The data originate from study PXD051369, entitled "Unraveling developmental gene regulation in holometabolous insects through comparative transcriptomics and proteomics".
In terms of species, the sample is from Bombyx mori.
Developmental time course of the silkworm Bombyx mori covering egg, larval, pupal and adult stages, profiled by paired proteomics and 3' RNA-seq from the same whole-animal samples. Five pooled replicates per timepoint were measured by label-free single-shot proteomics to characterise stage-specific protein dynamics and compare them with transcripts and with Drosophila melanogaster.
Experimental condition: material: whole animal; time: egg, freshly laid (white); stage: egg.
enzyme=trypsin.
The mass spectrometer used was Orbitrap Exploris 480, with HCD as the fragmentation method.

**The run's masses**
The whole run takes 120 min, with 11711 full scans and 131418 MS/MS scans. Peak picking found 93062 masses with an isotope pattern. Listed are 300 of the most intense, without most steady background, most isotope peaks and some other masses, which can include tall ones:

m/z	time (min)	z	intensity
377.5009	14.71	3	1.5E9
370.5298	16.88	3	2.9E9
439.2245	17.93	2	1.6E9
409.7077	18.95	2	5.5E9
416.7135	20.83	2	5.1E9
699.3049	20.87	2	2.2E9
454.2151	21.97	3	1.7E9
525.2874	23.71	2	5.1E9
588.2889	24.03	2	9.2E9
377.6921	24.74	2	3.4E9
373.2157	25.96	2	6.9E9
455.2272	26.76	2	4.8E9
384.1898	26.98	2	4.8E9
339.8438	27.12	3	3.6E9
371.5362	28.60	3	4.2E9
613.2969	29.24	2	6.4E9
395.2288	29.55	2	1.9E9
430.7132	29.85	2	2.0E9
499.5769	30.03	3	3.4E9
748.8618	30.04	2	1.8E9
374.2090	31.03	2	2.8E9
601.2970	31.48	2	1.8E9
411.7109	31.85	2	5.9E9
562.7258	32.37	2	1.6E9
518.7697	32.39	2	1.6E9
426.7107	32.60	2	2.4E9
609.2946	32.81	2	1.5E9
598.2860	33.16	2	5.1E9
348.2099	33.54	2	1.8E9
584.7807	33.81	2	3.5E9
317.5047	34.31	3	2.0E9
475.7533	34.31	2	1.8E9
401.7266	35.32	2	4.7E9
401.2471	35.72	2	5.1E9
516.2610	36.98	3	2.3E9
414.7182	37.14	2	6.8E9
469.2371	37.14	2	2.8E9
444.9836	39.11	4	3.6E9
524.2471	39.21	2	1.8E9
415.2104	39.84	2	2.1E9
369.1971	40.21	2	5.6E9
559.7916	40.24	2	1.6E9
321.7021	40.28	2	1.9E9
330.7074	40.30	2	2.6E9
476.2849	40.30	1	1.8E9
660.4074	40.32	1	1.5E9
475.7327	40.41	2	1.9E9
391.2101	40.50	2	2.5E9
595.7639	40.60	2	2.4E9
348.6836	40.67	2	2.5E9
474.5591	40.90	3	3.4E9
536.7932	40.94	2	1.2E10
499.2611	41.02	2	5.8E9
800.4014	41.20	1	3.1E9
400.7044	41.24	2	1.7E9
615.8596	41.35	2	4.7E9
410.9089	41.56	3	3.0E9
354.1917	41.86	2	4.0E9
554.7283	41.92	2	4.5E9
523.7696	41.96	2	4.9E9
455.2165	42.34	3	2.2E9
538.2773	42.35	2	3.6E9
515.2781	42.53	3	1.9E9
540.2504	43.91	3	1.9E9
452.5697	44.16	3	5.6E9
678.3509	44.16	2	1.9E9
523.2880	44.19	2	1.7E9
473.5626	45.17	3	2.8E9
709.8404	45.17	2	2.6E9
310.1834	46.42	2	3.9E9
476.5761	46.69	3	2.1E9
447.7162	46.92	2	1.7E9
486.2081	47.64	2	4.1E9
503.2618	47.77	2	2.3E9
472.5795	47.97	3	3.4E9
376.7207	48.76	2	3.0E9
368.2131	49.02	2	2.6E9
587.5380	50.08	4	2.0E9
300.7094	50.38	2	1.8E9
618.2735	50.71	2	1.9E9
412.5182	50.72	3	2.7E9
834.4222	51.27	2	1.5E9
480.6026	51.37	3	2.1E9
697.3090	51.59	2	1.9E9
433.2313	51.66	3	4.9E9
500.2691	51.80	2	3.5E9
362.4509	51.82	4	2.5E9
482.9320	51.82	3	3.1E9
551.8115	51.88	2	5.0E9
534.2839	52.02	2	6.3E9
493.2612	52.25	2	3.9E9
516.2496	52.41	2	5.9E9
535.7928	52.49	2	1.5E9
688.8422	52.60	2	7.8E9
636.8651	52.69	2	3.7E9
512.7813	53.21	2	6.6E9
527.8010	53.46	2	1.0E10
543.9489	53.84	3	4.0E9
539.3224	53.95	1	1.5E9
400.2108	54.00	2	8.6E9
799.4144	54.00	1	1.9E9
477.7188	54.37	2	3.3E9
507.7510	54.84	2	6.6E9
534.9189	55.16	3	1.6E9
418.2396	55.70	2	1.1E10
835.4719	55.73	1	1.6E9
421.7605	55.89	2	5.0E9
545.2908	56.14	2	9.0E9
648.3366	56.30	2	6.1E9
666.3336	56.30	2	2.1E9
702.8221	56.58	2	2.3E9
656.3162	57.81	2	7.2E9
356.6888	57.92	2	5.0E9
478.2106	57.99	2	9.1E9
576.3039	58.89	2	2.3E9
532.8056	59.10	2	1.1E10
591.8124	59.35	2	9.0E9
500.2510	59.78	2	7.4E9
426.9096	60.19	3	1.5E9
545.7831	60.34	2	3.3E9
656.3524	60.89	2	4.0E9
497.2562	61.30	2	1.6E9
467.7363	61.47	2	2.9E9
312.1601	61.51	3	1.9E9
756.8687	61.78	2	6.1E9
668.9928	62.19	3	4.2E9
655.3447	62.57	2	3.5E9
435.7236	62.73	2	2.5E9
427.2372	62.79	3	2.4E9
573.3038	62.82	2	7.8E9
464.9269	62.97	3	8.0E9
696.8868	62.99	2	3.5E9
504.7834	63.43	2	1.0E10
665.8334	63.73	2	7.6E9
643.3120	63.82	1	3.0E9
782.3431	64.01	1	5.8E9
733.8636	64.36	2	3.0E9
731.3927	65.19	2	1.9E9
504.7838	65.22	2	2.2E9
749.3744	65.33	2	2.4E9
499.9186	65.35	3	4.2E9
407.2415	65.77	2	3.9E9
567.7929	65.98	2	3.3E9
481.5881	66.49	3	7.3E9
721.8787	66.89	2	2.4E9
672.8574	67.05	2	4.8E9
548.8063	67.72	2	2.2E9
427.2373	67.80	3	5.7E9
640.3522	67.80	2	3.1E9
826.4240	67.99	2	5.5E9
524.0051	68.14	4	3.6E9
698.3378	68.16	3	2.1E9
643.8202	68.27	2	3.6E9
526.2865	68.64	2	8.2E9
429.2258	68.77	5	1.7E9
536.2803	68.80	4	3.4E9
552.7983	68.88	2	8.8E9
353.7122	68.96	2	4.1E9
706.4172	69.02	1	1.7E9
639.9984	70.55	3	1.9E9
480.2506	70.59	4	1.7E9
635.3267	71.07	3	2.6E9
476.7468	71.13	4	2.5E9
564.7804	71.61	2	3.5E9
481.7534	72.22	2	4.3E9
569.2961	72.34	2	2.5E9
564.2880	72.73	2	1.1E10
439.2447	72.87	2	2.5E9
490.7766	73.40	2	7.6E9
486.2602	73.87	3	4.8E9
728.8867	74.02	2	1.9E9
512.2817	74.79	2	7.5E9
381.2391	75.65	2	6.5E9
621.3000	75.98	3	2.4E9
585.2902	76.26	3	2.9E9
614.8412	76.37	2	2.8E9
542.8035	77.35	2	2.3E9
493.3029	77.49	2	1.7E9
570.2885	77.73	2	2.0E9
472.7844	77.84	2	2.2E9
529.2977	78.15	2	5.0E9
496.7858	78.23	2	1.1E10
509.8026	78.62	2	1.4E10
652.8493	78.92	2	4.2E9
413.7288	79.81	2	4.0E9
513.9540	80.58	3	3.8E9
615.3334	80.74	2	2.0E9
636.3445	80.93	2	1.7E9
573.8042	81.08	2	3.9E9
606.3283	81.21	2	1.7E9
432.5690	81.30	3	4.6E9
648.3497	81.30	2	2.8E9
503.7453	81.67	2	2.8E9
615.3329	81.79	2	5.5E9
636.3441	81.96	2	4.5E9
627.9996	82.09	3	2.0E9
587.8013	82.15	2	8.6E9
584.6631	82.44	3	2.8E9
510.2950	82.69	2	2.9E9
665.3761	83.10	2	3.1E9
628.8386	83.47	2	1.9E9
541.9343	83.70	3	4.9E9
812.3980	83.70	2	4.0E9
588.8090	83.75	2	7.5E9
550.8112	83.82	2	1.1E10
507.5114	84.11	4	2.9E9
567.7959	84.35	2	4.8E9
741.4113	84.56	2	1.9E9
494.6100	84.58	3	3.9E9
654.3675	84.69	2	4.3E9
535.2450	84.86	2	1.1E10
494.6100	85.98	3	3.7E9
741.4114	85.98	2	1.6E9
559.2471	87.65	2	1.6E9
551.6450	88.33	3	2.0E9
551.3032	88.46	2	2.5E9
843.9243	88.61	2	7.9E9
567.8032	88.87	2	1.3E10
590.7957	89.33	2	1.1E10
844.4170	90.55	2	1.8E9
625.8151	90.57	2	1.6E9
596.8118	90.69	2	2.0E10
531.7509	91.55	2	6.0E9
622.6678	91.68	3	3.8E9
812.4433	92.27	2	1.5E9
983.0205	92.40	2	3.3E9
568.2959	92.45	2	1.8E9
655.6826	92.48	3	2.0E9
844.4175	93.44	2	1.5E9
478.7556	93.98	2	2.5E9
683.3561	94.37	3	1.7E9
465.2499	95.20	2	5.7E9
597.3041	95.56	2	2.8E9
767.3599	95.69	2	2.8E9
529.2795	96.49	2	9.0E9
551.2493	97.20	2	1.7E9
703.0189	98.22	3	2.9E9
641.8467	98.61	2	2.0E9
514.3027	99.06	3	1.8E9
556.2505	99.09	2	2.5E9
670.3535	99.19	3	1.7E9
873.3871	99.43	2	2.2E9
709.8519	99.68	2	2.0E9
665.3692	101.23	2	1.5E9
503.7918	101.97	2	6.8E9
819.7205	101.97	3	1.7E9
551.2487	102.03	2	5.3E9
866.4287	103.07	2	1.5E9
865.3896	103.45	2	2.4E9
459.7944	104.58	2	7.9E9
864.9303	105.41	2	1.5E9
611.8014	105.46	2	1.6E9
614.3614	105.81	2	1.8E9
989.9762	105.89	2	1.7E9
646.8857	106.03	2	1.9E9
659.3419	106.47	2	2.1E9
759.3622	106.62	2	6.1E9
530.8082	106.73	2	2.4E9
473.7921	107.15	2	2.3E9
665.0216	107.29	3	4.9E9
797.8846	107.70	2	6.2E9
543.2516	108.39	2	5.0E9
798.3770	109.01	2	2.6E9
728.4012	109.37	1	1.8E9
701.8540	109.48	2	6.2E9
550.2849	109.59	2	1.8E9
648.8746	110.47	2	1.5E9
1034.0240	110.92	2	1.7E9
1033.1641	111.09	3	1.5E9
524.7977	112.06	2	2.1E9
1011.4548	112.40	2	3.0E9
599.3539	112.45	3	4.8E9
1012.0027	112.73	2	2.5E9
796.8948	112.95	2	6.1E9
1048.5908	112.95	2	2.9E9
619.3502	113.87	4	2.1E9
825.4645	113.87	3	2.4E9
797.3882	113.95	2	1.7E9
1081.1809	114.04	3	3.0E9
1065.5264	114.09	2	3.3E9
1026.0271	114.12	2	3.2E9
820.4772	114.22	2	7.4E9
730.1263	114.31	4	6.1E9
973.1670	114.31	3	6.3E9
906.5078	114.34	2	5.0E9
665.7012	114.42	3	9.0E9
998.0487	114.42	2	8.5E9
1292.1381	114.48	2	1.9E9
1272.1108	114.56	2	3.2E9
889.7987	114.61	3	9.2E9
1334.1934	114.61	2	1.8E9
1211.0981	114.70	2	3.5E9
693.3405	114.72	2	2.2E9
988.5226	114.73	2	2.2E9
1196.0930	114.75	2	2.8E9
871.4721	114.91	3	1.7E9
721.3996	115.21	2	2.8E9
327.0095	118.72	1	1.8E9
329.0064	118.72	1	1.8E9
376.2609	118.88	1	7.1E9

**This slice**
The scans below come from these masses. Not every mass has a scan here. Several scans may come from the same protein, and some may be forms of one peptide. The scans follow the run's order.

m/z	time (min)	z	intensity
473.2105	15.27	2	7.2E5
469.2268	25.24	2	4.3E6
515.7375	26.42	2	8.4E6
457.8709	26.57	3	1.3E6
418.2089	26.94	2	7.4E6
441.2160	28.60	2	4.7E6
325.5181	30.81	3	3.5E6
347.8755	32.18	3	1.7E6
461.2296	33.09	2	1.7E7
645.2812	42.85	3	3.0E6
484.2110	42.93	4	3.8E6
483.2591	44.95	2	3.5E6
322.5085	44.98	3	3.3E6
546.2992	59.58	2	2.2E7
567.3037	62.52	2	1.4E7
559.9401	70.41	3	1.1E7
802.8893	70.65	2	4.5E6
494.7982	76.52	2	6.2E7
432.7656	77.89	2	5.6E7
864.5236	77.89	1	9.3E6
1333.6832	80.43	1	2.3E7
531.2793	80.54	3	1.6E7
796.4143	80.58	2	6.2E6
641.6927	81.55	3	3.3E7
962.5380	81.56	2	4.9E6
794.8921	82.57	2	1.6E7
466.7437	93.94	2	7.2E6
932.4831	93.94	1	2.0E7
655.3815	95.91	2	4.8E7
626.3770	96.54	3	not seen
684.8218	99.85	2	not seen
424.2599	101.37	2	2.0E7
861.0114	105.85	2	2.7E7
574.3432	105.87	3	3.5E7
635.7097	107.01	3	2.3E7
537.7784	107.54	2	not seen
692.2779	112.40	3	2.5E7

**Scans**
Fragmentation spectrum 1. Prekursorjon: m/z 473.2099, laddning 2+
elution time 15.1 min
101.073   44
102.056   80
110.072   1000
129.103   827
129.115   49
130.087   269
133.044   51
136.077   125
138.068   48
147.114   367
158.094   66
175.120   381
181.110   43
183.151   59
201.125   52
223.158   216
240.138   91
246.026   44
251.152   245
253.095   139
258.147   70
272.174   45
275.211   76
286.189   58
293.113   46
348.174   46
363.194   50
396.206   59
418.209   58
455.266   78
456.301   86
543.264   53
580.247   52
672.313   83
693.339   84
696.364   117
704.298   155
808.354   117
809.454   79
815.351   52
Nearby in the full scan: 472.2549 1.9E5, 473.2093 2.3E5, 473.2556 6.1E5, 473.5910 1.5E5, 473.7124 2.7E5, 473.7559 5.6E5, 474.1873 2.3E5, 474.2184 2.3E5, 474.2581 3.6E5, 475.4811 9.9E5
Peptide candidates: {"HDLGC(+57.02)SEK": "99%"}
Source protein: Uncharacterized protein (A0A8R2R7P3)
Ions assigned: 147.114 y1; 363.194 y3; 580.247 y5; 693.339 y6; 808.354 y7; 253.095 b2; 129.103 y1-H2O; 130.087 y1-NH3; 258.147 y2-H2O; 348.174 b3-H2O; 102.056 Imm-E; 110.072 Imm-H; 133.044 Imm-C(cam)

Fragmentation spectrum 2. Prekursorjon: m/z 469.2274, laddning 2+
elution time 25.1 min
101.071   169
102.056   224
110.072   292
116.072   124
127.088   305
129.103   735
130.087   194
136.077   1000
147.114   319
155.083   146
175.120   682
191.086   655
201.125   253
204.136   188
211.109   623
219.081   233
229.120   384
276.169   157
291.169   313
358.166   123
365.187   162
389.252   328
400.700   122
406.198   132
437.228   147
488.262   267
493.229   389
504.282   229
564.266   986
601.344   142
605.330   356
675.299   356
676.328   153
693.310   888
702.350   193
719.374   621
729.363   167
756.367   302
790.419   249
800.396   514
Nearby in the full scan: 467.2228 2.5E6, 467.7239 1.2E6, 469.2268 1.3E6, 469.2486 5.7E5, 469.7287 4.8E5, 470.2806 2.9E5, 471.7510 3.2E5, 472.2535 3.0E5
Peptide candidates: {"M(+15.99)ANTDLTR": "99%"}
Source protein: Large ribosomal subunit protein uL4 C-terminal domain-containing protein (692659, A0A8R2C6L3)
Ions assigned: 175.120 y1; 276.169 y2; 389.252 y3; 504.282 y4; 605.330 y5; 719.374 y6; 790.419 y7; 219.081 b2; 702.350 y6-NH3; 155.083 b2-CH4SO; 191.086 a2; 437.228 prec-CH4SO²⁺

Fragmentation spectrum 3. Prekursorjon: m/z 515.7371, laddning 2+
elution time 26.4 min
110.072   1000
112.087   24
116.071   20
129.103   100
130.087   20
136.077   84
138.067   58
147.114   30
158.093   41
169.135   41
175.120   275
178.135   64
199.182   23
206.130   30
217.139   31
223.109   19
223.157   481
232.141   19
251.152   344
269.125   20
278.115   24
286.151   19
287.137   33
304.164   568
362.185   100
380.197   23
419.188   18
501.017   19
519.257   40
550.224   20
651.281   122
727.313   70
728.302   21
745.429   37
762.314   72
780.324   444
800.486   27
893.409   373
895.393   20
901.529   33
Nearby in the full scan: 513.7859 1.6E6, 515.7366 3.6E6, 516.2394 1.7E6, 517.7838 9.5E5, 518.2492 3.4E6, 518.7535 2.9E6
Peptide candidates: {"HLETMDER": "99%"}
Source protein: Uncharacterized protein (A0A8R2R7P3)
Ions assigned: 175.120 y1; 304.164 y2; 419.188 y3; 651.281 y5; 780.324 y6; 893.409 y7; 251.152 b2; 380.197 b3; 727.313 b6; 158.093 y1-NH3; 286.151 y2-H2O; 287.137 y2-NH3; 762.314 y6-H2O; 362.185 b3-H2O; 223.157 a2; 110.072 Imm-H; 112.087 Imm-R-NH3

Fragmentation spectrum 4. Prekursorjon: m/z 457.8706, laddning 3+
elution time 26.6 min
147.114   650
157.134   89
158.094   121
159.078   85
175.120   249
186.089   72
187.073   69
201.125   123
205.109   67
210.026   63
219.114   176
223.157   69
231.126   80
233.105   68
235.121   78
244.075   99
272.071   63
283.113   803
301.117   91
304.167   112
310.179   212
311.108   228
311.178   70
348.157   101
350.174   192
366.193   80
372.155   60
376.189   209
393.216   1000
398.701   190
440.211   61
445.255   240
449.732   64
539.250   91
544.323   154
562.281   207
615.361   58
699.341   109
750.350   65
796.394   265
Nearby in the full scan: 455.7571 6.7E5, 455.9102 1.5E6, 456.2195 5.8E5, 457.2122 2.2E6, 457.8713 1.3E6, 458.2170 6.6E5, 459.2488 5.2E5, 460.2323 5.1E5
Peptide candidates: {"EC(+57.02)NATPHC(+57.02)INR": "90%"}
Source protein: BmP109 (692367, O15997)
Ions assigned: 175.120 y1; 562.281 y4; 699.341 y5; 350.174 y5²⁺; 796.394 y6; 398.701 y6²⁺; 158.094 y1-NH3; 272.071 b2-H2O

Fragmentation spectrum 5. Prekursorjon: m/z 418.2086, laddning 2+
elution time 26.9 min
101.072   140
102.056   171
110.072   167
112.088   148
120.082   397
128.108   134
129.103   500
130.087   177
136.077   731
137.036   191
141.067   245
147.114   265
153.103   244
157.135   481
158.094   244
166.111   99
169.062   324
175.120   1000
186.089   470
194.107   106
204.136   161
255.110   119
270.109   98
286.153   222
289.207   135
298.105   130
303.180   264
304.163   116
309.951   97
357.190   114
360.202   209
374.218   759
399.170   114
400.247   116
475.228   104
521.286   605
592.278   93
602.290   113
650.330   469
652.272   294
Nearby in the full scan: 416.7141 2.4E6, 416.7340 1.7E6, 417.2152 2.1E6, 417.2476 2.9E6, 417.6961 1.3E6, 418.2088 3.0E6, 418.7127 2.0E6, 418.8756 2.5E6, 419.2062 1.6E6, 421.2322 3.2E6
Peptide candidates: {"ANEFAQR": "99%"}
Source protein: Uncharacterized protein (A0A8R2R7P3)
Ions assigned: 175.120 y1; 303.180 y2; 374.218 y3; 521.286 y4; 650.330 y5; 186.089 b2; 286.153 y2-NH3; 357.190 y3-NH3; 169.062 b2-NH3; 298.105 b3-NH3; 158.094 a2; 101.072 Imm-Q; 102.056 Imm-E; 112.088 Imm-R-NH3; 120.082 Imm-F

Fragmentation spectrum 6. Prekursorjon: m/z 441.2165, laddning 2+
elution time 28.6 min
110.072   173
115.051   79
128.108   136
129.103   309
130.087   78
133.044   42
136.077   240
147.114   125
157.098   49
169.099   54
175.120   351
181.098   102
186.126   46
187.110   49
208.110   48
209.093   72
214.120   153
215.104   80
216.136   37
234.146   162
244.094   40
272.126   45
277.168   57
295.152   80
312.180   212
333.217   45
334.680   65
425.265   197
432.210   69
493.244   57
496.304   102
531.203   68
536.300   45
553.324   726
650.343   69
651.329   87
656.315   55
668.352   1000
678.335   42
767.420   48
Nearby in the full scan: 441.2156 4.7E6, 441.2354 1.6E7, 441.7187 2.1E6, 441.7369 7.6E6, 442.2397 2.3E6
Peptide candidates: {"QPYC(+57.02)VSK": "99%"}
Source protein: Large ribosomal subunit protein uL4 C-terminal domain-containing protein (692659, A0A8R2C6L3)
Ions assigned: 147.114 y1; 234.146 y2; 333.217 y3; 493.244 y4; 656.315 y5; 129.103 y1-H2O; 130.087 y1-NH3; 216.136 y2-H2O; 208.110 b2-H2O; 209.093 b2-NH3; 531.203 b4-H2O; 432.210 prec-H2O²⁺; 133.044 Imm-C(cam); 136.077 Imm-Y

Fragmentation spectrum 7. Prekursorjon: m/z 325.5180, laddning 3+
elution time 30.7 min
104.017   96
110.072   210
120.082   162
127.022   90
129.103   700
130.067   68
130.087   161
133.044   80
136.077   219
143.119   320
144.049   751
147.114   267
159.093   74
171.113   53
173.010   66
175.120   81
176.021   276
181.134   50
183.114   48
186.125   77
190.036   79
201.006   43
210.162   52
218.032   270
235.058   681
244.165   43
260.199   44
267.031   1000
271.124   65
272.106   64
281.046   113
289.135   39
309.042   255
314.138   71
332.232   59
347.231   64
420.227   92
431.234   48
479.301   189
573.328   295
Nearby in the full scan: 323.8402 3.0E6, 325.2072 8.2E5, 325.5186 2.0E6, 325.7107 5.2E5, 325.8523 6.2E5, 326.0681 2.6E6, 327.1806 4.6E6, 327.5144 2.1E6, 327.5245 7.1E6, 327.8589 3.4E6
Peptide candidates: {"LC(+57.02)KPESLK": "90%"}
Source protein: BmP109 (692367, O15997)
Ions assigned: 147.114 y1; 260.199 y2; 347.231 y3; 573.328 y5; 431.234 y7²⁺; 129.103 y1-H2O; 130.087 y1-NH3; 133.044 Imm-C(cam)

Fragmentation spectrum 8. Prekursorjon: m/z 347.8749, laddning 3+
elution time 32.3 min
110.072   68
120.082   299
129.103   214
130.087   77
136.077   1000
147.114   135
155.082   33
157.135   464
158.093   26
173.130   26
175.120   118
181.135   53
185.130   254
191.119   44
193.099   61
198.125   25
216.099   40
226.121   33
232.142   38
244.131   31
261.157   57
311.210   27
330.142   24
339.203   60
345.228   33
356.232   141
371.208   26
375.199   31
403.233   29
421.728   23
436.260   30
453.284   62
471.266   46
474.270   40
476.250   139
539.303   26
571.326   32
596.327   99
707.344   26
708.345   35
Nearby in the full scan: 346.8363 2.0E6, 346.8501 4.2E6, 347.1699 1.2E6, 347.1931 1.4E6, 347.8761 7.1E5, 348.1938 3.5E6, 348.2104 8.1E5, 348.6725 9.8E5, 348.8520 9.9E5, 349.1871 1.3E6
Peptide candidates: {"KLNPLTNNK": "99%"}
Source protein: Large ribosomal subunit protein uL4 C-terminal domain-containing protein (692659, A0A8R2C6L3)
Ions assigned: 147.114 y1; 261.157 y2; 375.199 y3; 476.250 y4; 356.232 b3; 453.284 b4; 129.103 y1-H2O; 130.087 y1-NH3; 244.131 y2-NH3; 571.326 y5-H2O; 339.203 b3-NH3; 436.260 b4-NH3

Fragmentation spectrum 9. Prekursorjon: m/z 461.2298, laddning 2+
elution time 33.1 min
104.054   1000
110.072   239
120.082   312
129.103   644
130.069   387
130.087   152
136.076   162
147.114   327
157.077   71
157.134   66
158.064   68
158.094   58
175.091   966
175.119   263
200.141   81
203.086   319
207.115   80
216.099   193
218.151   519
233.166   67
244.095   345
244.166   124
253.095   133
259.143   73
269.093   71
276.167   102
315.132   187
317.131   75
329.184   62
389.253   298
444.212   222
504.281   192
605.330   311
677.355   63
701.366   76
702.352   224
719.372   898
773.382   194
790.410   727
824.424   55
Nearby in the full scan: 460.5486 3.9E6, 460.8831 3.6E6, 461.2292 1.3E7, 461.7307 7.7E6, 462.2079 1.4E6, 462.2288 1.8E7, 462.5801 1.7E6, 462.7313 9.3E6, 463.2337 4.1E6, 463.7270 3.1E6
Compared with scan 2, this peptide measures about 16.00 Da lighter. Recurring here: scan 2's y1, y2, y3, y4, y5, y6 and y7. Moved by the same mass: that scan's b2 to 203.086.
Peptide candidates: {"MANTDLTR": "99%"}
Source protein: Large ribosomal subunit protein uL4 C-terminal domain-containing protein (692659, A0A8R2C6L3)
Ions assigned: 175.119 y1; 276.167 y2; 389.253 y3; 504.281 y4; 605.330 y5; 719.372 y6; 790.410 y7; 203.086 b2; 317.131 b3; 158.094 y1-NH3; 259.143 y2-NH3; 701.366 y6-H2O; 702.352 y6-NH3; 773.382 y7-NH3; 175.091 a2; 216.099 NT internal; 444.212 NTDL internal; 104.054 Imm-M

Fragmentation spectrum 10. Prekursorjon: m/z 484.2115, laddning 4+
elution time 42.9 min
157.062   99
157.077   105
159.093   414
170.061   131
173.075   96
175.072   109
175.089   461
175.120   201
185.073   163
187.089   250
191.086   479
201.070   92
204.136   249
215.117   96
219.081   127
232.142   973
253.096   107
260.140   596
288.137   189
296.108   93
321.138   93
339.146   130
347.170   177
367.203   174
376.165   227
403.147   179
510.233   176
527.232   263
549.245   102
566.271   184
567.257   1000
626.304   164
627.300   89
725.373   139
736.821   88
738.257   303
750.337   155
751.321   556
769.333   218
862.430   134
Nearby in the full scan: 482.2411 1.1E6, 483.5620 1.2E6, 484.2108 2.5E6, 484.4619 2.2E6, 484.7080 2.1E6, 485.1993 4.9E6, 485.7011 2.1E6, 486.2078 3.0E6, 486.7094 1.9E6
Peptide candidates: {"TWSSDNEDHHVVC(+57.02)YGK": "99%"}
Source protein: Uncharacterized protein (A0A8R2R7P3)
Ions assigned: 204.136 y2; 367.203 y3; 527.232 y4; 626.304 y5; 725.373 y6; 862.430 y7; 736.821 y12²⁺; 288.137 b2; 549.245 y9-NH3²⁺; 260.140 a2; 159.093 Imm-W

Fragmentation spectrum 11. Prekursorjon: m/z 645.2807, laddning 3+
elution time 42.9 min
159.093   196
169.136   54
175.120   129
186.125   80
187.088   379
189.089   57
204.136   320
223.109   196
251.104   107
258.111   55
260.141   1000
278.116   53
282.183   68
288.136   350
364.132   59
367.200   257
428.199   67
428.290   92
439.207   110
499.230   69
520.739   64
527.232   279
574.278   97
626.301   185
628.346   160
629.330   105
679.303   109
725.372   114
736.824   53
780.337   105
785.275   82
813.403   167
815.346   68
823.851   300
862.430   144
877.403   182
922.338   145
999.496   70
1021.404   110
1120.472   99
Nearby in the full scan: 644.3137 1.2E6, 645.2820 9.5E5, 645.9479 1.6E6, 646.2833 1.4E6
The same neutral mass as scan 10, at another charge and at about the same time. Recurring here: that scan's b2, y2, y3, y4, y5, y6, y7 and y12²⁺.
Peptide candidates: {"TWSSDNEDHHVVC(+57.02)YGK": "99%"}
Source protein: Uncharacterized protein (A0A8R2R7P3)
Ions assigned: 204.136 y2; 367.200 y3; 527.232 y4; 626.301 y5; 725.372 y6; 862.430 y7; 999.496 y8; 679.303 y11²⁺; 736.824 y12²⁺; 780.337 y13²⁺; 823.851 y14²⁺; 288.136 b2; 186.125 y2-H2O; 815.346 y14-NH3²⁺; 260.141 a2; 159.093 Imm-W

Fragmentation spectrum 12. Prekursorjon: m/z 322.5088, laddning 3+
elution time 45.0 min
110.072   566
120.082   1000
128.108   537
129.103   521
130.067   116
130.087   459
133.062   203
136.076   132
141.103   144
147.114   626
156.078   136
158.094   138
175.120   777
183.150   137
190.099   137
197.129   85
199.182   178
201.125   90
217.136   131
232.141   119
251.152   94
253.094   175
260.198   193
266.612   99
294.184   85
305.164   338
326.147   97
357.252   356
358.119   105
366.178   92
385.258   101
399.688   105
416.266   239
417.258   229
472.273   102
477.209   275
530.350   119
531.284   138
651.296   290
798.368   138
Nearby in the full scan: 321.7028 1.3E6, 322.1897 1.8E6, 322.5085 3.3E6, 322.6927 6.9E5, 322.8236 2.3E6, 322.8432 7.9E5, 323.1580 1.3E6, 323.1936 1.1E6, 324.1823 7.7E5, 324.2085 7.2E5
Peptide candidates: {"DQLHDPLK": "98%"}
Source protein: BmP109 (692367, O15997)
Ions assigned: 147.114 y1; 260.198 y2; 357.252 y3; 472.273 y4; 129.103 y1-H2O; 130.087 y1-NH3; 477.209 b4-NH3; 366.178 LHD internal; 110.072 Imm-H

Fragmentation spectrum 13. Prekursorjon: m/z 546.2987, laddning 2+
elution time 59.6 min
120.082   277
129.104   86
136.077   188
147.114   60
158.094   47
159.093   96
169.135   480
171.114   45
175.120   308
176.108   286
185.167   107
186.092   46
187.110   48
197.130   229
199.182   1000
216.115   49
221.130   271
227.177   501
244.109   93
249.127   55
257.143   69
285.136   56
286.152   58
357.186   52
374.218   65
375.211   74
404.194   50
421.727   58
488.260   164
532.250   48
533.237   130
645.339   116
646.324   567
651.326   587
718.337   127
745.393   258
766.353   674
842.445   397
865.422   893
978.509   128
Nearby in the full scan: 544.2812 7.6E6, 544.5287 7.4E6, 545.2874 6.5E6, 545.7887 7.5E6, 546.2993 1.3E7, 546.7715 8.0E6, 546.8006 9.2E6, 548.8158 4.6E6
Peptide candidates: {"LLVDYNAQR": "99%"}
Source protein: BmP109 (692367, O15997)
Ions assigned: 175.120 y1; 374.218 y3; 488.260 y4; 651.326 y5; 766.353 y6; 865.422 y7; 978.509 y8; 227.177 b2; 158.094 y1-NH3; 286.152 y2-NH3; 199.182 a2; 136.077 Imm-Y

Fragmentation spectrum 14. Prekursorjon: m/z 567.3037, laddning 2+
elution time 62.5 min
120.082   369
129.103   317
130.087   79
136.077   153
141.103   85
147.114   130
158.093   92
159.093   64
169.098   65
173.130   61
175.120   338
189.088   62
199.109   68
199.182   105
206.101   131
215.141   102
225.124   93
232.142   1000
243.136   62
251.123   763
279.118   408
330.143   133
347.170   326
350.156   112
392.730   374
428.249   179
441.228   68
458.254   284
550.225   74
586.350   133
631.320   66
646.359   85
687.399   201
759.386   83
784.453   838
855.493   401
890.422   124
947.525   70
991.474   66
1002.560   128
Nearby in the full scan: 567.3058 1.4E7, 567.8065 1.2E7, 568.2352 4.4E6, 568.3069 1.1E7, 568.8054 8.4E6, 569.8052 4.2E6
Peptide candidates: {"MFAPTKPWR": "99%"}
Source protein: Large ribosomal subunit protein uL4 C-terminal domain-containing protein (692659, A0A8R2C6L3)
Ions assigned: 175.120 y1; 458.254 y3; 586.350 y4; 687.399 y5; 784.453 y6; 392.730 y6²⁺; 855.493 y7; 428.249 y7²⁺; 1002.560 y8; 279.118 b2; 350.156 b3; 158.093 y1-NH3; 441.228 y3-NH3; 251.123 a2; 141.103 AP-CO internal; 169.098 AP internal; 199.109 PT internal; 120.082 Imm-F; 159.093 Imm-W

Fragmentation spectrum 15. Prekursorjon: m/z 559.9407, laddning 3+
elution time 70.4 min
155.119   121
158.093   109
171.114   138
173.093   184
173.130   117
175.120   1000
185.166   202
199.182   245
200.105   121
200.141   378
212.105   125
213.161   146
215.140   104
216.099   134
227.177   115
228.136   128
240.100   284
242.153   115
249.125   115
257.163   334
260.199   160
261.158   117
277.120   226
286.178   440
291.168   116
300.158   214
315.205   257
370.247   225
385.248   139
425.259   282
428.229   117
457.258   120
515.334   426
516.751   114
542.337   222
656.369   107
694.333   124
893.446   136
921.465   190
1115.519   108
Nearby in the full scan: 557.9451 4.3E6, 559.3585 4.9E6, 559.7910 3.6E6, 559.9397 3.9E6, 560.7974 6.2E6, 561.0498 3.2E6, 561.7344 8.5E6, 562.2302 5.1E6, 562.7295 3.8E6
Peptide candidates: {"(-17.03)-QQFELQNIEHHSGK": "90%"}
Source protein: Uncharacterized protein (A0A8R2R7P3)
Ions assigned: 291.168 y3; 428.229 y4; 694.333 y6; 921.465 y8; 240.100 b2; 516.751 y9-NH3²⁺; 212.105 a2

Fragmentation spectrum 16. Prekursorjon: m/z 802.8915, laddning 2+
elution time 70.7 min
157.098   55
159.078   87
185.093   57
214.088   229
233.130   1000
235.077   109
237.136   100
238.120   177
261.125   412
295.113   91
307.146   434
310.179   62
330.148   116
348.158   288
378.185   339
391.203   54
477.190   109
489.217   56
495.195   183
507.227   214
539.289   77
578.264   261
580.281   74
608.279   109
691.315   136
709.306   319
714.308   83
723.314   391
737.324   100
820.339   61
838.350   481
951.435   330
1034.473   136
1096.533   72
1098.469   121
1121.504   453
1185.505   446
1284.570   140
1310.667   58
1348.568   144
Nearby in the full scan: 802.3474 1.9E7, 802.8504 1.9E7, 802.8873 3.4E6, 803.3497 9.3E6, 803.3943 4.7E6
Peptide candidates: {"FM(+15.99)TLNNESITQYK": "90%"}
Source protein: Uncharacterized protein (A0A8R2R7P3)
Ions assigned: 310.179 y2; 539.289 y4; 1096.533 y9; 1310.667 y11; 295.113 b2
Probably mixed in: ASPYSM(+15.99)IEMAEAC(+57.02)K [z=2] - 159.078 b2; 307.146 y2; 378.185 y3; 507.227 y4; 578.264 y5; 709.306 y6; 838.350 y7; 951.435 y8; 1098.469 y9; 1185.505 y10; 1348.568 y11

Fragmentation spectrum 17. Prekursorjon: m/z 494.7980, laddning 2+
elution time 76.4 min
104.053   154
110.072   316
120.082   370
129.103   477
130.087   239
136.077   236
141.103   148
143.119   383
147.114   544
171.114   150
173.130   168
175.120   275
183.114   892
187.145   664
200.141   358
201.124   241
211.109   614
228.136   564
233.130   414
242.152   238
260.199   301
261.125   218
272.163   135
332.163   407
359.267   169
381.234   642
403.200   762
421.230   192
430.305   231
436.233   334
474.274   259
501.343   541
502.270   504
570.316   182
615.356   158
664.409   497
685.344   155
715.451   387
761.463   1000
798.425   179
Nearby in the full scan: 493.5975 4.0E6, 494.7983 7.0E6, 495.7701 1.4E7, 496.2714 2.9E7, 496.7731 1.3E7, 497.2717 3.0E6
Peptide candidates: {"LNPYAAVLK": "99%"}
Source protein: Large ribosomal subunit protein uL4 C-terminal domain-containing protein (692659, A0A8R2C6L3)
Ions assigned: 147.114 y1; 260.199 y2; 359.267 y3; 430.305 y4; 501.343 y5; 664.409 y6; 761.463 y7; 381.234 y7²⁺; 228.136 b2; 129.103 y1-H2O; 130.087 y1-NH3; 211.109 b2-NH3; 200.141 a2; 143.119 AV-CO internal; 171.114 AV internal; 233.130 PY-CO internal; 242.152 AAV internal; 261.125 PY internal; 332.163 PYA internal; 403.200 PYAA internal; 502.270 PYAAV internal; 615.356 PYAAVL internal; 136.077 Imm-Y

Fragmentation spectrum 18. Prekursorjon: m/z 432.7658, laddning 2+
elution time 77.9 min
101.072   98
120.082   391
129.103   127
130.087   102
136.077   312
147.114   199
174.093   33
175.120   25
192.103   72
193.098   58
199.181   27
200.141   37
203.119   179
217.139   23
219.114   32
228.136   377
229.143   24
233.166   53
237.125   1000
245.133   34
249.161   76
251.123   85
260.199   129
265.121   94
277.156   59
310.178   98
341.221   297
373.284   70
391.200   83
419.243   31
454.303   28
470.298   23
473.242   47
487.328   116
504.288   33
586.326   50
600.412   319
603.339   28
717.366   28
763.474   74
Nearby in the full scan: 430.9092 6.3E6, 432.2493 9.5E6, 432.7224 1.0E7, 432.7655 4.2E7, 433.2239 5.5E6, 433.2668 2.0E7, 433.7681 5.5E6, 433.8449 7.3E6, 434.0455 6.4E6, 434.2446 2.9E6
Peptide candidates: {"TYLNLIK": "99%"}
Source protein: Uncharacterized protein (A0A8R2R7P3)
Ions assigned: 147.114 y1; 260.199 y2; 373.284 y3; 487.328 y4; 600.412 y5; 763.474 y6; 265.121 b2; 129.103 y1-H2O; 130.087 y1-NH3; 470.298 y4-NH3; 237.125 a2; 200.141 LN-CO internal; 228.136 LN internal; 249.161 YL-CO internal; 277.156 YL internal; 341.221 LNL internal; 391.200 YLN internal; 454.303 LNLI internal; 504.288 YLNL internal; 136.077 Imm-Y

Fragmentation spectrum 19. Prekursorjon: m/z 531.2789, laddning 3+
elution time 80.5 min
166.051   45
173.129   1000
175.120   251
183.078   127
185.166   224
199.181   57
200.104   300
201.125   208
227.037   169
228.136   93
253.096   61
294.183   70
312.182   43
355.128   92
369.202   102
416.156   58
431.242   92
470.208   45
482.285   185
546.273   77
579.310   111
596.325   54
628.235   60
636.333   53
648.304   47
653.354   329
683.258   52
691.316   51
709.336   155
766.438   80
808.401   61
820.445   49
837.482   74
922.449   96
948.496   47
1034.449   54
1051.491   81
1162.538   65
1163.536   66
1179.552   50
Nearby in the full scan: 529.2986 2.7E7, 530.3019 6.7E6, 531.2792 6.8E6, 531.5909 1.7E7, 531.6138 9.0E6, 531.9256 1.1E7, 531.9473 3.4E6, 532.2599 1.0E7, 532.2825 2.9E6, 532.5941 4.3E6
Peptide candidates: {"SILVQENVYDHFK": "99%"}
Source protein: Uncharacterized protein (A0A8R2R7P3)
Ions assigned: 294.183 y2; 431.242 y3; 546.273 y4; 709.336 y5; 808.401 y6; 922.449 y7; 1051.491 y8; 1179.552 y9; 201.125 b2; 653.354 b6-NH3; 173.129 a2; 228.136 VQ internal; 253.096 DH internal

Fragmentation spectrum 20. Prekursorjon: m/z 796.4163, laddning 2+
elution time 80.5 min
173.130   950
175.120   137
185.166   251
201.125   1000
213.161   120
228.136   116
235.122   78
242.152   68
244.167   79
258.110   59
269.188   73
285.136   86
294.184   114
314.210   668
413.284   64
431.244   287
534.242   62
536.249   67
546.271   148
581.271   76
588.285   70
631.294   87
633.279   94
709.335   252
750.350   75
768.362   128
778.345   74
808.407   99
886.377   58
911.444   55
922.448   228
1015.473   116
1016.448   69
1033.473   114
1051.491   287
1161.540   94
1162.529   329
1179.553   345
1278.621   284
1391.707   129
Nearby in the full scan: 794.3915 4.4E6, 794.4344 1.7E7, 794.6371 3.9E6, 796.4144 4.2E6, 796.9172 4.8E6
Same neutral mass as scan 19, in a different charge state and at about the same time. Recurring here: scan 19's y2, y3, y4, y5, y6, y7, y8 and y9.
Peptide candidates: {"SILVQENVYDHFK": "99%"}
Source protein: Uncharacterized protein (A0A8R2R7P3)
Ions assigned: 294.184 y2; 431.244 y3; 546.271 y4; 709.335 y5; 808.407 y6; 922.448 y7; 1051.491 y8; 1179.553 y9; 1278.621 y10; 1391.707 y11; 201.125 b2; 314.210 b3; 1033.473 y8-H2O; 1161.540 y9-H2O; 1162.529 y9-NH3; 581.271 y9-H2O²⁺; 173.130 a2; 185.166 LV-CO internal; 213.161 LV internal; 228.136 VQ internal; 258.110 QE internal; 285.136 HF internal

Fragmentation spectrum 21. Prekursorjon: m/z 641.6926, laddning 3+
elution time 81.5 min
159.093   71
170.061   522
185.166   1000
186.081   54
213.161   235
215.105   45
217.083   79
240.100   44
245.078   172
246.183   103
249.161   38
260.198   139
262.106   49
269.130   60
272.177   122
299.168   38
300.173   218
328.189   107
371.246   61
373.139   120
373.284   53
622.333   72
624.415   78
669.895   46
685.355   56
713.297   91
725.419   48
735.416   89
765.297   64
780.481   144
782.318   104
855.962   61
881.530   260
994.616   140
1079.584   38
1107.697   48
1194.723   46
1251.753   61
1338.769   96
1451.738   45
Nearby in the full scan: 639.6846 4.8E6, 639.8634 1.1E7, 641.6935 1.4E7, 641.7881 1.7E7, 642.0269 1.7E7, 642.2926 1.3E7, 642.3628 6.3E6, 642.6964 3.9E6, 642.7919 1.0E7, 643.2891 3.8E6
Peptide candidates: {"LVDEQSGSLITHGNVLIK": "99%"}
Source protein: Uncharacterized protein (A0A8R2R7P3)
Ions assigned: 260.198 y2; 373.284 y3; 780.481 y7; 881.530 y8; 994.616 y9; 1107.697 y10; 1194.723 y11; 1251.753 y12; 1338.769 y13; 669.895 y13²⁺; 855.962 y16²⁺; 213.161 b2; 328.189 b3; 1451.738 b14; 725.419 y14-NH3²⁺; 185.166 a2; 215.105 VD internal; 217.083 DE-CO internal; 245.078 DE internal; 373.139 DEQ internal

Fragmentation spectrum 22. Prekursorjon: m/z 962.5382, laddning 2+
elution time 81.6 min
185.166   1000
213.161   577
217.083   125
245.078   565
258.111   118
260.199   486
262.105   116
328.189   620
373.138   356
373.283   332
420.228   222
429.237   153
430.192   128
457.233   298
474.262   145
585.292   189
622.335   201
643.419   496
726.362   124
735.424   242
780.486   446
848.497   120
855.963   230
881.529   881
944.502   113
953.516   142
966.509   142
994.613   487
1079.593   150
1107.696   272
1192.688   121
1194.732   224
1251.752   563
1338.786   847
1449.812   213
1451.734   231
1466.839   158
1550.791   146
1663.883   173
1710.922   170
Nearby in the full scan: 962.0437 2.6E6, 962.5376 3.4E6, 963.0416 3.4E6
Peptide candidates: {"LVDEQSGSLITHGNVLIK isolated at M+1": "99%"}
Source protein: Uncharacterized protein (A0A8R2R7P3)
Ions assigned: 260.199 y2; 373.283 y3; 643.419 y6; 780.486 y7; 881.529 y8; 994.613 y9; 1107.696 y10; 1194.732 y11; 1251.752 y12; 1338.786 y13; 1466.839 y14; 1710.922 y16; 855.963 y16²⁺; 213.161 b2; 328.189 b3; 457.233 b4; 585.292 b5; 1451.734 b14; 726.362 b14²⁺; 1550.791 b15; 1663.883 b16; 1449.812 y14-NH3; 185.166 a2; 429.237 a4; 217.083 DE-CO internal; 245.078 DE internal; 258.111 EQ internal; 373.138 DEQ internal

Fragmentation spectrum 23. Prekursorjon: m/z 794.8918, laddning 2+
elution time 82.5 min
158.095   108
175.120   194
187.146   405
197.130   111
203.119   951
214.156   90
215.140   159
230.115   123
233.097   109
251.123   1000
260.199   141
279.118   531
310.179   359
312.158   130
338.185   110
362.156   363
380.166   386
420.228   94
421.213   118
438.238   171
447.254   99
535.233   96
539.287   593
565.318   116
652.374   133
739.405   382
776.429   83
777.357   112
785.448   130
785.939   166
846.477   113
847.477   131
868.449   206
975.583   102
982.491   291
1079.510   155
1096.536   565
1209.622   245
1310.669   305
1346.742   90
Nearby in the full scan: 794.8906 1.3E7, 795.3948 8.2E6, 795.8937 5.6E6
Relative to scan 16, this peptide measures about 16.00 Da lighter. Recurring here: scan 16's y2, y4, y9 and y11. Shifted by that mass: that scan's b2 to 279.118.
Peptide candidates: {"FMTLNNESITQYK": "99%"}
Source protein: Uncharacterized protein (A0A8R2R7P3)
Ions assigned: 310.179 y2; 438.238 y3; 539.287 y4; 652.374 y5; 739.405 y6; 868.449 y7; 982.491 y8; 1096.536 y9; 1209.622 y10; 1310.669 y11; 279.118 b2; 380.166 b3; 420.228 y3-H2O; 421.213 y3-NH3; 1079.510 y9-NH3; 362.156 b3-H2O; 251.123 a2; 187.146 TL-CO internal; 197.130 TL-H2O internal; 215.140 TL internal; 230.115 TQ internal; 233.097 MT internal

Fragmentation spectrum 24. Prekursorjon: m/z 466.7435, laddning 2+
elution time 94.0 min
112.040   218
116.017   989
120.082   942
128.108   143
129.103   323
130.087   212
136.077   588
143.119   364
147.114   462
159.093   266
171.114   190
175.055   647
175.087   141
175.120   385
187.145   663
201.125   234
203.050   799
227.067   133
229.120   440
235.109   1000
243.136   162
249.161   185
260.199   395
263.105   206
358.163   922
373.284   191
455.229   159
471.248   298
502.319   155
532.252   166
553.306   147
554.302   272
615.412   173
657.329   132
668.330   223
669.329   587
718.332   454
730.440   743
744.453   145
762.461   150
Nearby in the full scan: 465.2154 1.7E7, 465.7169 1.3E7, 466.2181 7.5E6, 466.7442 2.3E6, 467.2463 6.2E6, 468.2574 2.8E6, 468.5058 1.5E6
Peptide candidates: {"(+42.01)-C(+57.02)DLEILK": "99%"}
Source protein: Uncharacterized protein (A0A8R2R7P3)
Ions assigned: 147.114 y1; 260.199 y2; 373.284 y3; 615.412 y5; 730.440 y6; 203.050 b1; 129.103 y1-H2O; 130.087 y1-NH3; 175.055 a1; 358.163 DLE internal; 471.248 DLEI internal

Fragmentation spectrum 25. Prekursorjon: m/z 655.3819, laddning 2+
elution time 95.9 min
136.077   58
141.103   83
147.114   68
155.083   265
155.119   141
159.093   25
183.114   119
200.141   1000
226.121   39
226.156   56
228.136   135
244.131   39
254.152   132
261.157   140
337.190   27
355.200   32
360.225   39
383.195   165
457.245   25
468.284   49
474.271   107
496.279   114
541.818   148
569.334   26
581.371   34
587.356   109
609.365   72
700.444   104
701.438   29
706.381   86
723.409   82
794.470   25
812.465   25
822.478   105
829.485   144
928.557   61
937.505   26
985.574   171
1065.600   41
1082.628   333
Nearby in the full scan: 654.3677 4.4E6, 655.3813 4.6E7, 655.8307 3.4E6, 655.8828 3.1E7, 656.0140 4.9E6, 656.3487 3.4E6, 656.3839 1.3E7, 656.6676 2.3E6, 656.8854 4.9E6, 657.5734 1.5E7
Peptide candidates: {"NIPGVELLNVNK": "99%"}
Source protein: Large ribosomal subunit protein uL4 C-terminal domain-containing protein (692659, A0A8R2C6L3)
Ions assigned: 147.114 y1; 261.157 y2; 360.225 y3; 474.271 y4; 587.356 y5; 700.444 y6; 829.485 y7; 928.557 y8; 985.574 y9; 1082.628 y10; 541.818 y10²⁺; 228.136 b2; 723.409 b7; 244.131 y2-NH3; 457.245 y4-NH3; 812.465 y7-NH3; 1065.600 y10-NH3; 706.381 b7-NH3; 200.141 a2; 155.083 PG internal; 254.152 PGV internal; 383.195 PGVE internal; 496.279 PGVEL internal; 609.365 PGVELL internal

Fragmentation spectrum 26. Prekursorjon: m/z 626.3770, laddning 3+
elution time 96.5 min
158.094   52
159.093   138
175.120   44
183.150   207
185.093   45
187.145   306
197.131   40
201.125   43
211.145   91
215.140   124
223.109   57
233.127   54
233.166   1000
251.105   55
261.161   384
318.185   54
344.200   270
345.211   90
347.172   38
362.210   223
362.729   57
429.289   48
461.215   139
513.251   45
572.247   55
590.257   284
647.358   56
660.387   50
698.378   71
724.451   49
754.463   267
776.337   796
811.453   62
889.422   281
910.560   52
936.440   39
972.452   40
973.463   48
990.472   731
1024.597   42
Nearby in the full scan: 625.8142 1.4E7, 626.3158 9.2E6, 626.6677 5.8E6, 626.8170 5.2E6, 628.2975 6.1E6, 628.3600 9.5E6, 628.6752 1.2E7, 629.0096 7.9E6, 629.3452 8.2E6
Peptide candidates: {"RAALAAAVAATGVPALVQAR": "90%"}
Source protein: Large ribosomal subunit protein uL4 C-terminal domain-containing protein (692659, A0A8R2C6L3)
Ions assigned: 175.120 y1; 754.463 y7; 910.560 y9; 724.451 b8; 362.729 b8²⁺; 1024.597 b12; 158.094 y1-NH3

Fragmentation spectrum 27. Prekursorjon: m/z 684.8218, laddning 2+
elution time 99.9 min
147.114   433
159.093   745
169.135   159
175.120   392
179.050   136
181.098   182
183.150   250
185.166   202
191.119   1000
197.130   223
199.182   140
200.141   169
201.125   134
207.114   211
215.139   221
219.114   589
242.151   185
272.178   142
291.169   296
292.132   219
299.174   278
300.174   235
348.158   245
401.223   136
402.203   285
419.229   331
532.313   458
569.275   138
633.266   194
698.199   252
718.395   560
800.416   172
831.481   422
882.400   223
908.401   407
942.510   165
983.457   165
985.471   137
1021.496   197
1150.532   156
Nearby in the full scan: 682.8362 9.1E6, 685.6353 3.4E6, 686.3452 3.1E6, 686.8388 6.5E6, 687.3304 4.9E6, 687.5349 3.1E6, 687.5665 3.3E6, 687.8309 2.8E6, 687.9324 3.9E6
Peptide candidates: {"AFEIFQC(+57.02)YYK": "99%"}
Source protein: Antennal binding protein (100134928, Q2F5L4)
Ions assigned: 147.114 y1; 908.401 y6; 1021.496 y7; 1150.532 y8; 219.114 b2; 348.158 b3; 191.119 a2
Probably mixed in: M(+15.99)NC(+57.02)M(+15.99)EYAYQLWLQGSK [z=3] - 291.169 y3; 419.229 y4; 532.313 y5; 698.199 b5; 718.395 y6; 831.481 y7

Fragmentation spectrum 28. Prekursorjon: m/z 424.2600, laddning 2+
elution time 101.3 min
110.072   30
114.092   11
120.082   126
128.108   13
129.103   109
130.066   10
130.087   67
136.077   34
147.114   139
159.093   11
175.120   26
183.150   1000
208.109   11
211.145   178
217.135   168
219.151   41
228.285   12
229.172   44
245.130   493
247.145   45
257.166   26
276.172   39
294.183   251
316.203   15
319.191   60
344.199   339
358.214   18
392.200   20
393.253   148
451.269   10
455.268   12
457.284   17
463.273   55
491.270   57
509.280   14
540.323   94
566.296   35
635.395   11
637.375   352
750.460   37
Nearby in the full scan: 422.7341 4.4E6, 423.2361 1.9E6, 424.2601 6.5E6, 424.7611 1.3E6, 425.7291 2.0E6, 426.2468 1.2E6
Peptide candidates: {"PLPFVFK": "99%"}
Source protein: Large ribosomal subunit protein uL4 C-terminal domain-containing protein (692659, A0A8R2C6L3)
Ions assigned: 147.114 y1; 294.183 y2; 393.253 y3; 540.323 y4; 637.375 y5; 319.191 y5²⁺; 750.460 y6; 211.145 b2; 455.268 b4; 129.103 y1-H2O; 130.087 y1-NH3; 276.172 y2-H2O; 183.150 a2; 217.135 PF-CO internal; 219.151 FV-CO internal; 245.130 PF internal; 247.145 FV internal; 344.199 PFV internal; 358.214 LPF internal; 457.284 LPFV internal; 491.270 PFVF internal; 120.082 Imm-F

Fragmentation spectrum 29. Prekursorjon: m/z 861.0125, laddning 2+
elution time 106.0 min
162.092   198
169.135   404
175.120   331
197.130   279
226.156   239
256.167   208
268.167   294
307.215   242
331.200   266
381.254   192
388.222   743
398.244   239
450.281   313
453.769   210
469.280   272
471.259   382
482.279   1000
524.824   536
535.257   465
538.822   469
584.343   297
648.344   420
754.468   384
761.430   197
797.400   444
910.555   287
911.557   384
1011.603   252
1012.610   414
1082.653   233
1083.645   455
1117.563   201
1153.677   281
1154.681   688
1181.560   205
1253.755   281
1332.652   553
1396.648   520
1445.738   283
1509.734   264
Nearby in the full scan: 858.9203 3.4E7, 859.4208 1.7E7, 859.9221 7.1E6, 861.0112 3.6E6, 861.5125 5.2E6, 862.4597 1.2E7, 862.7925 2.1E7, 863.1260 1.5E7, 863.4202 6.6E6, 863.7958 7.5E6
Compared with scan 26, the neutral mass is about 156.10 Da lighter. The peaks in common include scan 26's y1, y7 and y9.
Peptide candidates: {"AALAAAVAATGVPALVQAR": "99%"}
Source protein: Large ribosomal subunit protein uL4 C-terminal domain-containing protein (692659, A0A8R2C6L3)
Ions assigned: 175.120 y1; 754.468 y7; 910.555 y9; 1011.603 y10; 1082.653 y11; 1153.677 y12; 256.167 b3; 398.244 b5; 469.280 b6
Probably mixed in: KPVALLM(+15.99)HGLLGSADDWLLM(+15.99)GPSK [z=3] - 226.156 b2; 331.200 y3; 388.222 y4; 535.257 y5; 648.344 y6; 761.430 y7

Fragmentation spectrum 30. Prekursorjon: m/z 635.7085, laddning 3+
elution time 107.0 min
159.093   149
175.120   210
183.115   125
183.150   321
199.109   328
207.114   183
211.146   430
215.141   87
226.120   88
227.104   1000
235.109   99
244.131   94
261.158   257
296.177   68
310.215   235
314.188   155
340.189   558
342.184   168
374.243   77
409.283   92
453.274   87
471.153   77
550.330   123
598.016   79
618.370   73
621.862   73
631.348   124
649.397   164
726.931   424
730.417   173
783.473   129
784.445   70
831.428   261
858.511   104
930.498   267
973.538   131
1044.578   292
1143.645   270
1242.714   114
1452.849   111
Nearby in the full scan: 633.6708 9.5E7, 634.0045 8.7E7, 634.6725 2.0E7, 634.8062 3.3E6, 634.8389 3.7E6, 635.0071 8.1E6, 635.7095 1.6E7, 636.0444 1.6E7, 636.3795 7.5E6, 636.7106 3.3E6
Peptide candidates: {"IPELPLVVADKVQEINK": "99%"}
Source protein: Large ribosomal subunit protein uL4 C-terminal domain-containing protein (692659, A0A8R2C6L3)
Ions assigned: 261.158 y2; 374.243 y3; 631.348 y5; 730.417 y6; 858.511 y7; 973.538 y8; 1044.578 y9; 1143.645 y10; 1242.714 y11; 621.862 y11²⁺; 1452.849 y13; 726.931 y13²⁺; 783.473 y14²⁺; 598.016 y16³⁺; 211.146 b2; 340.189 b3; 453.274 b4; 550.330 b5; 244.131 y2-NH3; 183.150 a2; 199.109 PE-CO internal; 227.104 PE internal; 310.215 PLV internal; 409.283 PLVV internal; 649.397 PELPLV internal

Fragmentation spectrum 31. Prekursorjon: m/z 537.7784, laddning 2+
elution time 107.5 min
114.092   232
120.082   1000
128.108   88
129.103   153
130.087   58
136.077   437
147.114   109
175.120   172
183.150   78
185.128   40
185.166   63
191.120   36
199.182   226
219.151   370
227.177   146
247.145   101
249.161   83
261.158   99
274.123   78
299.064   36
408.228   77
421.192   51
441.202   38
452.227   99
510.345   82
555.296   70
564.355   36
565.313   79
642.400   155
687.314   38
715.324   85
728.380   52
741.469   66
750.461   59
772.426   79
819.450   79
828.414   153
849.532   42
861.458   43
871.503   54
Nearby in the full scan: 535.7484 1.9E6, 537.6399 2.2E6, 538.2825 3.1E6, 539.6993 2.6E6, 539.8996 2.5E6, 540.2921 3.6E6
Peptide candidates: {"FVLC(+57.02)FFNK": "99%"}
Source protein: Antennal binding protein (100134928, Q2F5L4)
Ions assigned: 147.114 y1; 261.158 y2; 408.228 y3; 555.296 y4; 715.324 y5; 828.414 y6; 247.145 b2; 129.103 y1-H2O; 130.087 y1-NH3; 219.151 a2; 274.123 LC(+57.02) internal; 421.192 LC(+57.02)F internal; 120.082 Imm-F

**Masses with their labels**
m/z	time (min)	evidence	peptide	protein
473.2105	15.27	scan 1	HDLGC(+57.02)SEK	Uncharacterized protein (A0A8R2R7P3)
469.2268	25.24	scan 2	M(+15.99)ANTDLTR	Large ribosomal subunit protein uL4 C-terminal domain-containing protein (A0A8R2C6L3)
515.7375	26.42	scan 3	HLETMDER	Uncharacterized protein (A0A8R2R7P3)
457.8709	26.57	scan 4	EC(+57.02)NATPHC(+57.02)INR	BmP109 (O15997)
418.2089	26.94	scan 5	ANEFAQR	Uncharacterized protein (A0A8R2R7P3)
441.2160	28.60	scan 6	QPYC(+57.02)VSK	Large ribosomal subunit protein uL4 C-terminal domain-containing protein (A0A8R2C6L3)
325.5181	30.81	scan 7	LC(+57.02)KPESLK	BmP109 (O15997)
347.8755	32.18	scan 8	KLNPLTNNK	Large ribosomal subunit protein uL4 C-terminal domain-containing protein (A0A8R2C6L3)
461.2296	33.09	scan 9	MANTDLTR	Large ribosomal subunit protein uL4 C-terminal domain-containing protein (A0A8R2C6L3)
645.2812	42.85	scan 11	TWSSDNEDHHVVC(+57.02)YGK	Uncharacterized protein (A0A8R2R7P3)
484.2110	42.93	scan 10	TWSSDNEDHHVVC(+57.02)YGK	Uncharacterized protein (A0A8R2R7P3)
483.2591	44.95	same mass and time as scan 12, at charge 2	DQLHDPLK	BmP109 (O15997)
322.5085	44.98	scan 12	DQLHDPLK	BmP109 (O15997)
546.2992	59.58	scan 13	LLVDYNAQR	BmP109 (O15997)
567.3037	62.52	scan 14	MFAPTKPWR	Large ribosomal subunit protein uL4 C-terminal domain-containing protein (A0A8R2C6L3)
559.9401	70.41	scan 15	(-17.03)-QQFELQNIEHHSGK	Uncharacterized protein (A0A8R2R7P3)
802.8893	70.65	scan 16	FM(+15.99)TLNNESITQYK	Uncharacterized protein (A0A8R2R7P3)
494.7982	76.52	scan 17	LNPYAAVLK	Large ribosomal subunit protein uL4 C-terminal domain-containing protein (A0A8R2C6L3)
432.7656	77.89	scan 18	TYLNLIK	Uncharacterized protein (A0A8R2R7P3)
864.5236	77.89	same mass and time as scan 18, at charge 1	TYLNLIK	Uncharacterized protein (A0A8R2R7P3)
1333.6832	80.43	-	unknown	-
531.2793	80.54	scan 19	SILVQENVYDHFK	Uncharacterized protein (A0A8R2R7P3)
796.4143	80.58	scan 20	SILVQENVYDHFK	Uncharacterized protein (A0A8R2R7P3)
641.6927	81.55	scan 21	LVDEQSGSLITHGNVLIK	Uncharacterized protein (A0A8R2R7P3)
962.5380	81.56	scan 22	LVDEQSGSLITHGNVLIK isolated at M+1	Uncharacterized protein (A0A8R2R7P3)
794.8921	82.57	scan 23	FMTLNNESITQYK	Uncharacterized protein (A0A8R2R7P3)
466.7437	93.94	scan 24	(+42.01)-C(+57.02)DLEILK	Uncharacterized protein (A0A8R2R7P3)
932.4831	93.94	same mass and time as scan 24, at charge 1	(+42.01)-C(+57.02)DLEILK	Uncharacterized protein (A0A8R2R7P3)
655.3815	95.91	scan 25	NIPGVELLNVNK	Large ribosomal subunit protein uL4 C-terminal domain-containing protein (A0A8R2C6L3)
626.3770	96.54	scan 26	RAALAAAVAATGVPALVQAR	Large ribosomal subunit protein uL4 C-terminal domain-containing protein (A0A8R2C6L3)
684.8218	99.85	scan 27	AFEIFQC(+57.02)YYK	Antennal binding protein (Q2F5L4)
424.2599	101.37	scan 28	PLPFVFK	Large ribosomal subunit protein uL4 C-terminal domain-containing protein (A0A8R2C6L3)
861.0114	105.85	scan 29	AALAAAVAATGVPALVQAR	Large ribosomal subunit protein uL4 C-terminal domain-containing protein (A0A8R2C6L3)
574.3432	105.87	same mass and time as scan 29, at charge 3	AALAAAVAATGVPALVQAR	Large ribosomal subunit protein uL4 C-terminal domain-containing protein (A0A8R2C6L3)
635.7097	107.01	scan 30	IPELPLVVADKVQEINK	Large ribosomal subunit protein uL4 C-terminal domain-containing protein (A0A8R2C6L3)
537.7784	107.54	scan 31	FVLC(+57.02)FFNK	Antennal binding protein (Q2F5L4)
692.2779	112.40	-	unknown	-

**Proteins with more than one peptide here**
- Scans 1, 3, 5, 10, 11, 15, 16, 18, 19, 20, 21, 22, 23 and 24: 10 peptides of Uncharacterized protein (A0A8R2R7P3). These scans cover residues 2-8, 38-53, 60-80, 115-135, 248-260, 267-274 and 421-445 of its 524 residues.
- Scans 2, 6, 8, 9, 14, 17, 25, 26, 28, 29 and 30: 10 peptides of Large ribosomal subunit protein uL4 C-terminal domain-containing protein (692659, A0A8R2C6L3). These scans cover residues 26-32, 53-59, 104-112, 124-143, 150-166, 226-237, 287-294, 318-326 and 331-339 of its 434 residues.
- Scans 4, 7, 12 and 13: 4 peptides of BmP109 (692367, O15997). These scans cover residues 192-202, 299-307, 716-723 and 859-866 of its 965 residues.
- Scans 27 and 31: 2 peptides of Antennal binding protein (100134928, Q2F5L4). These scans cover residues 69-76 and 123-132 of its 140 residues.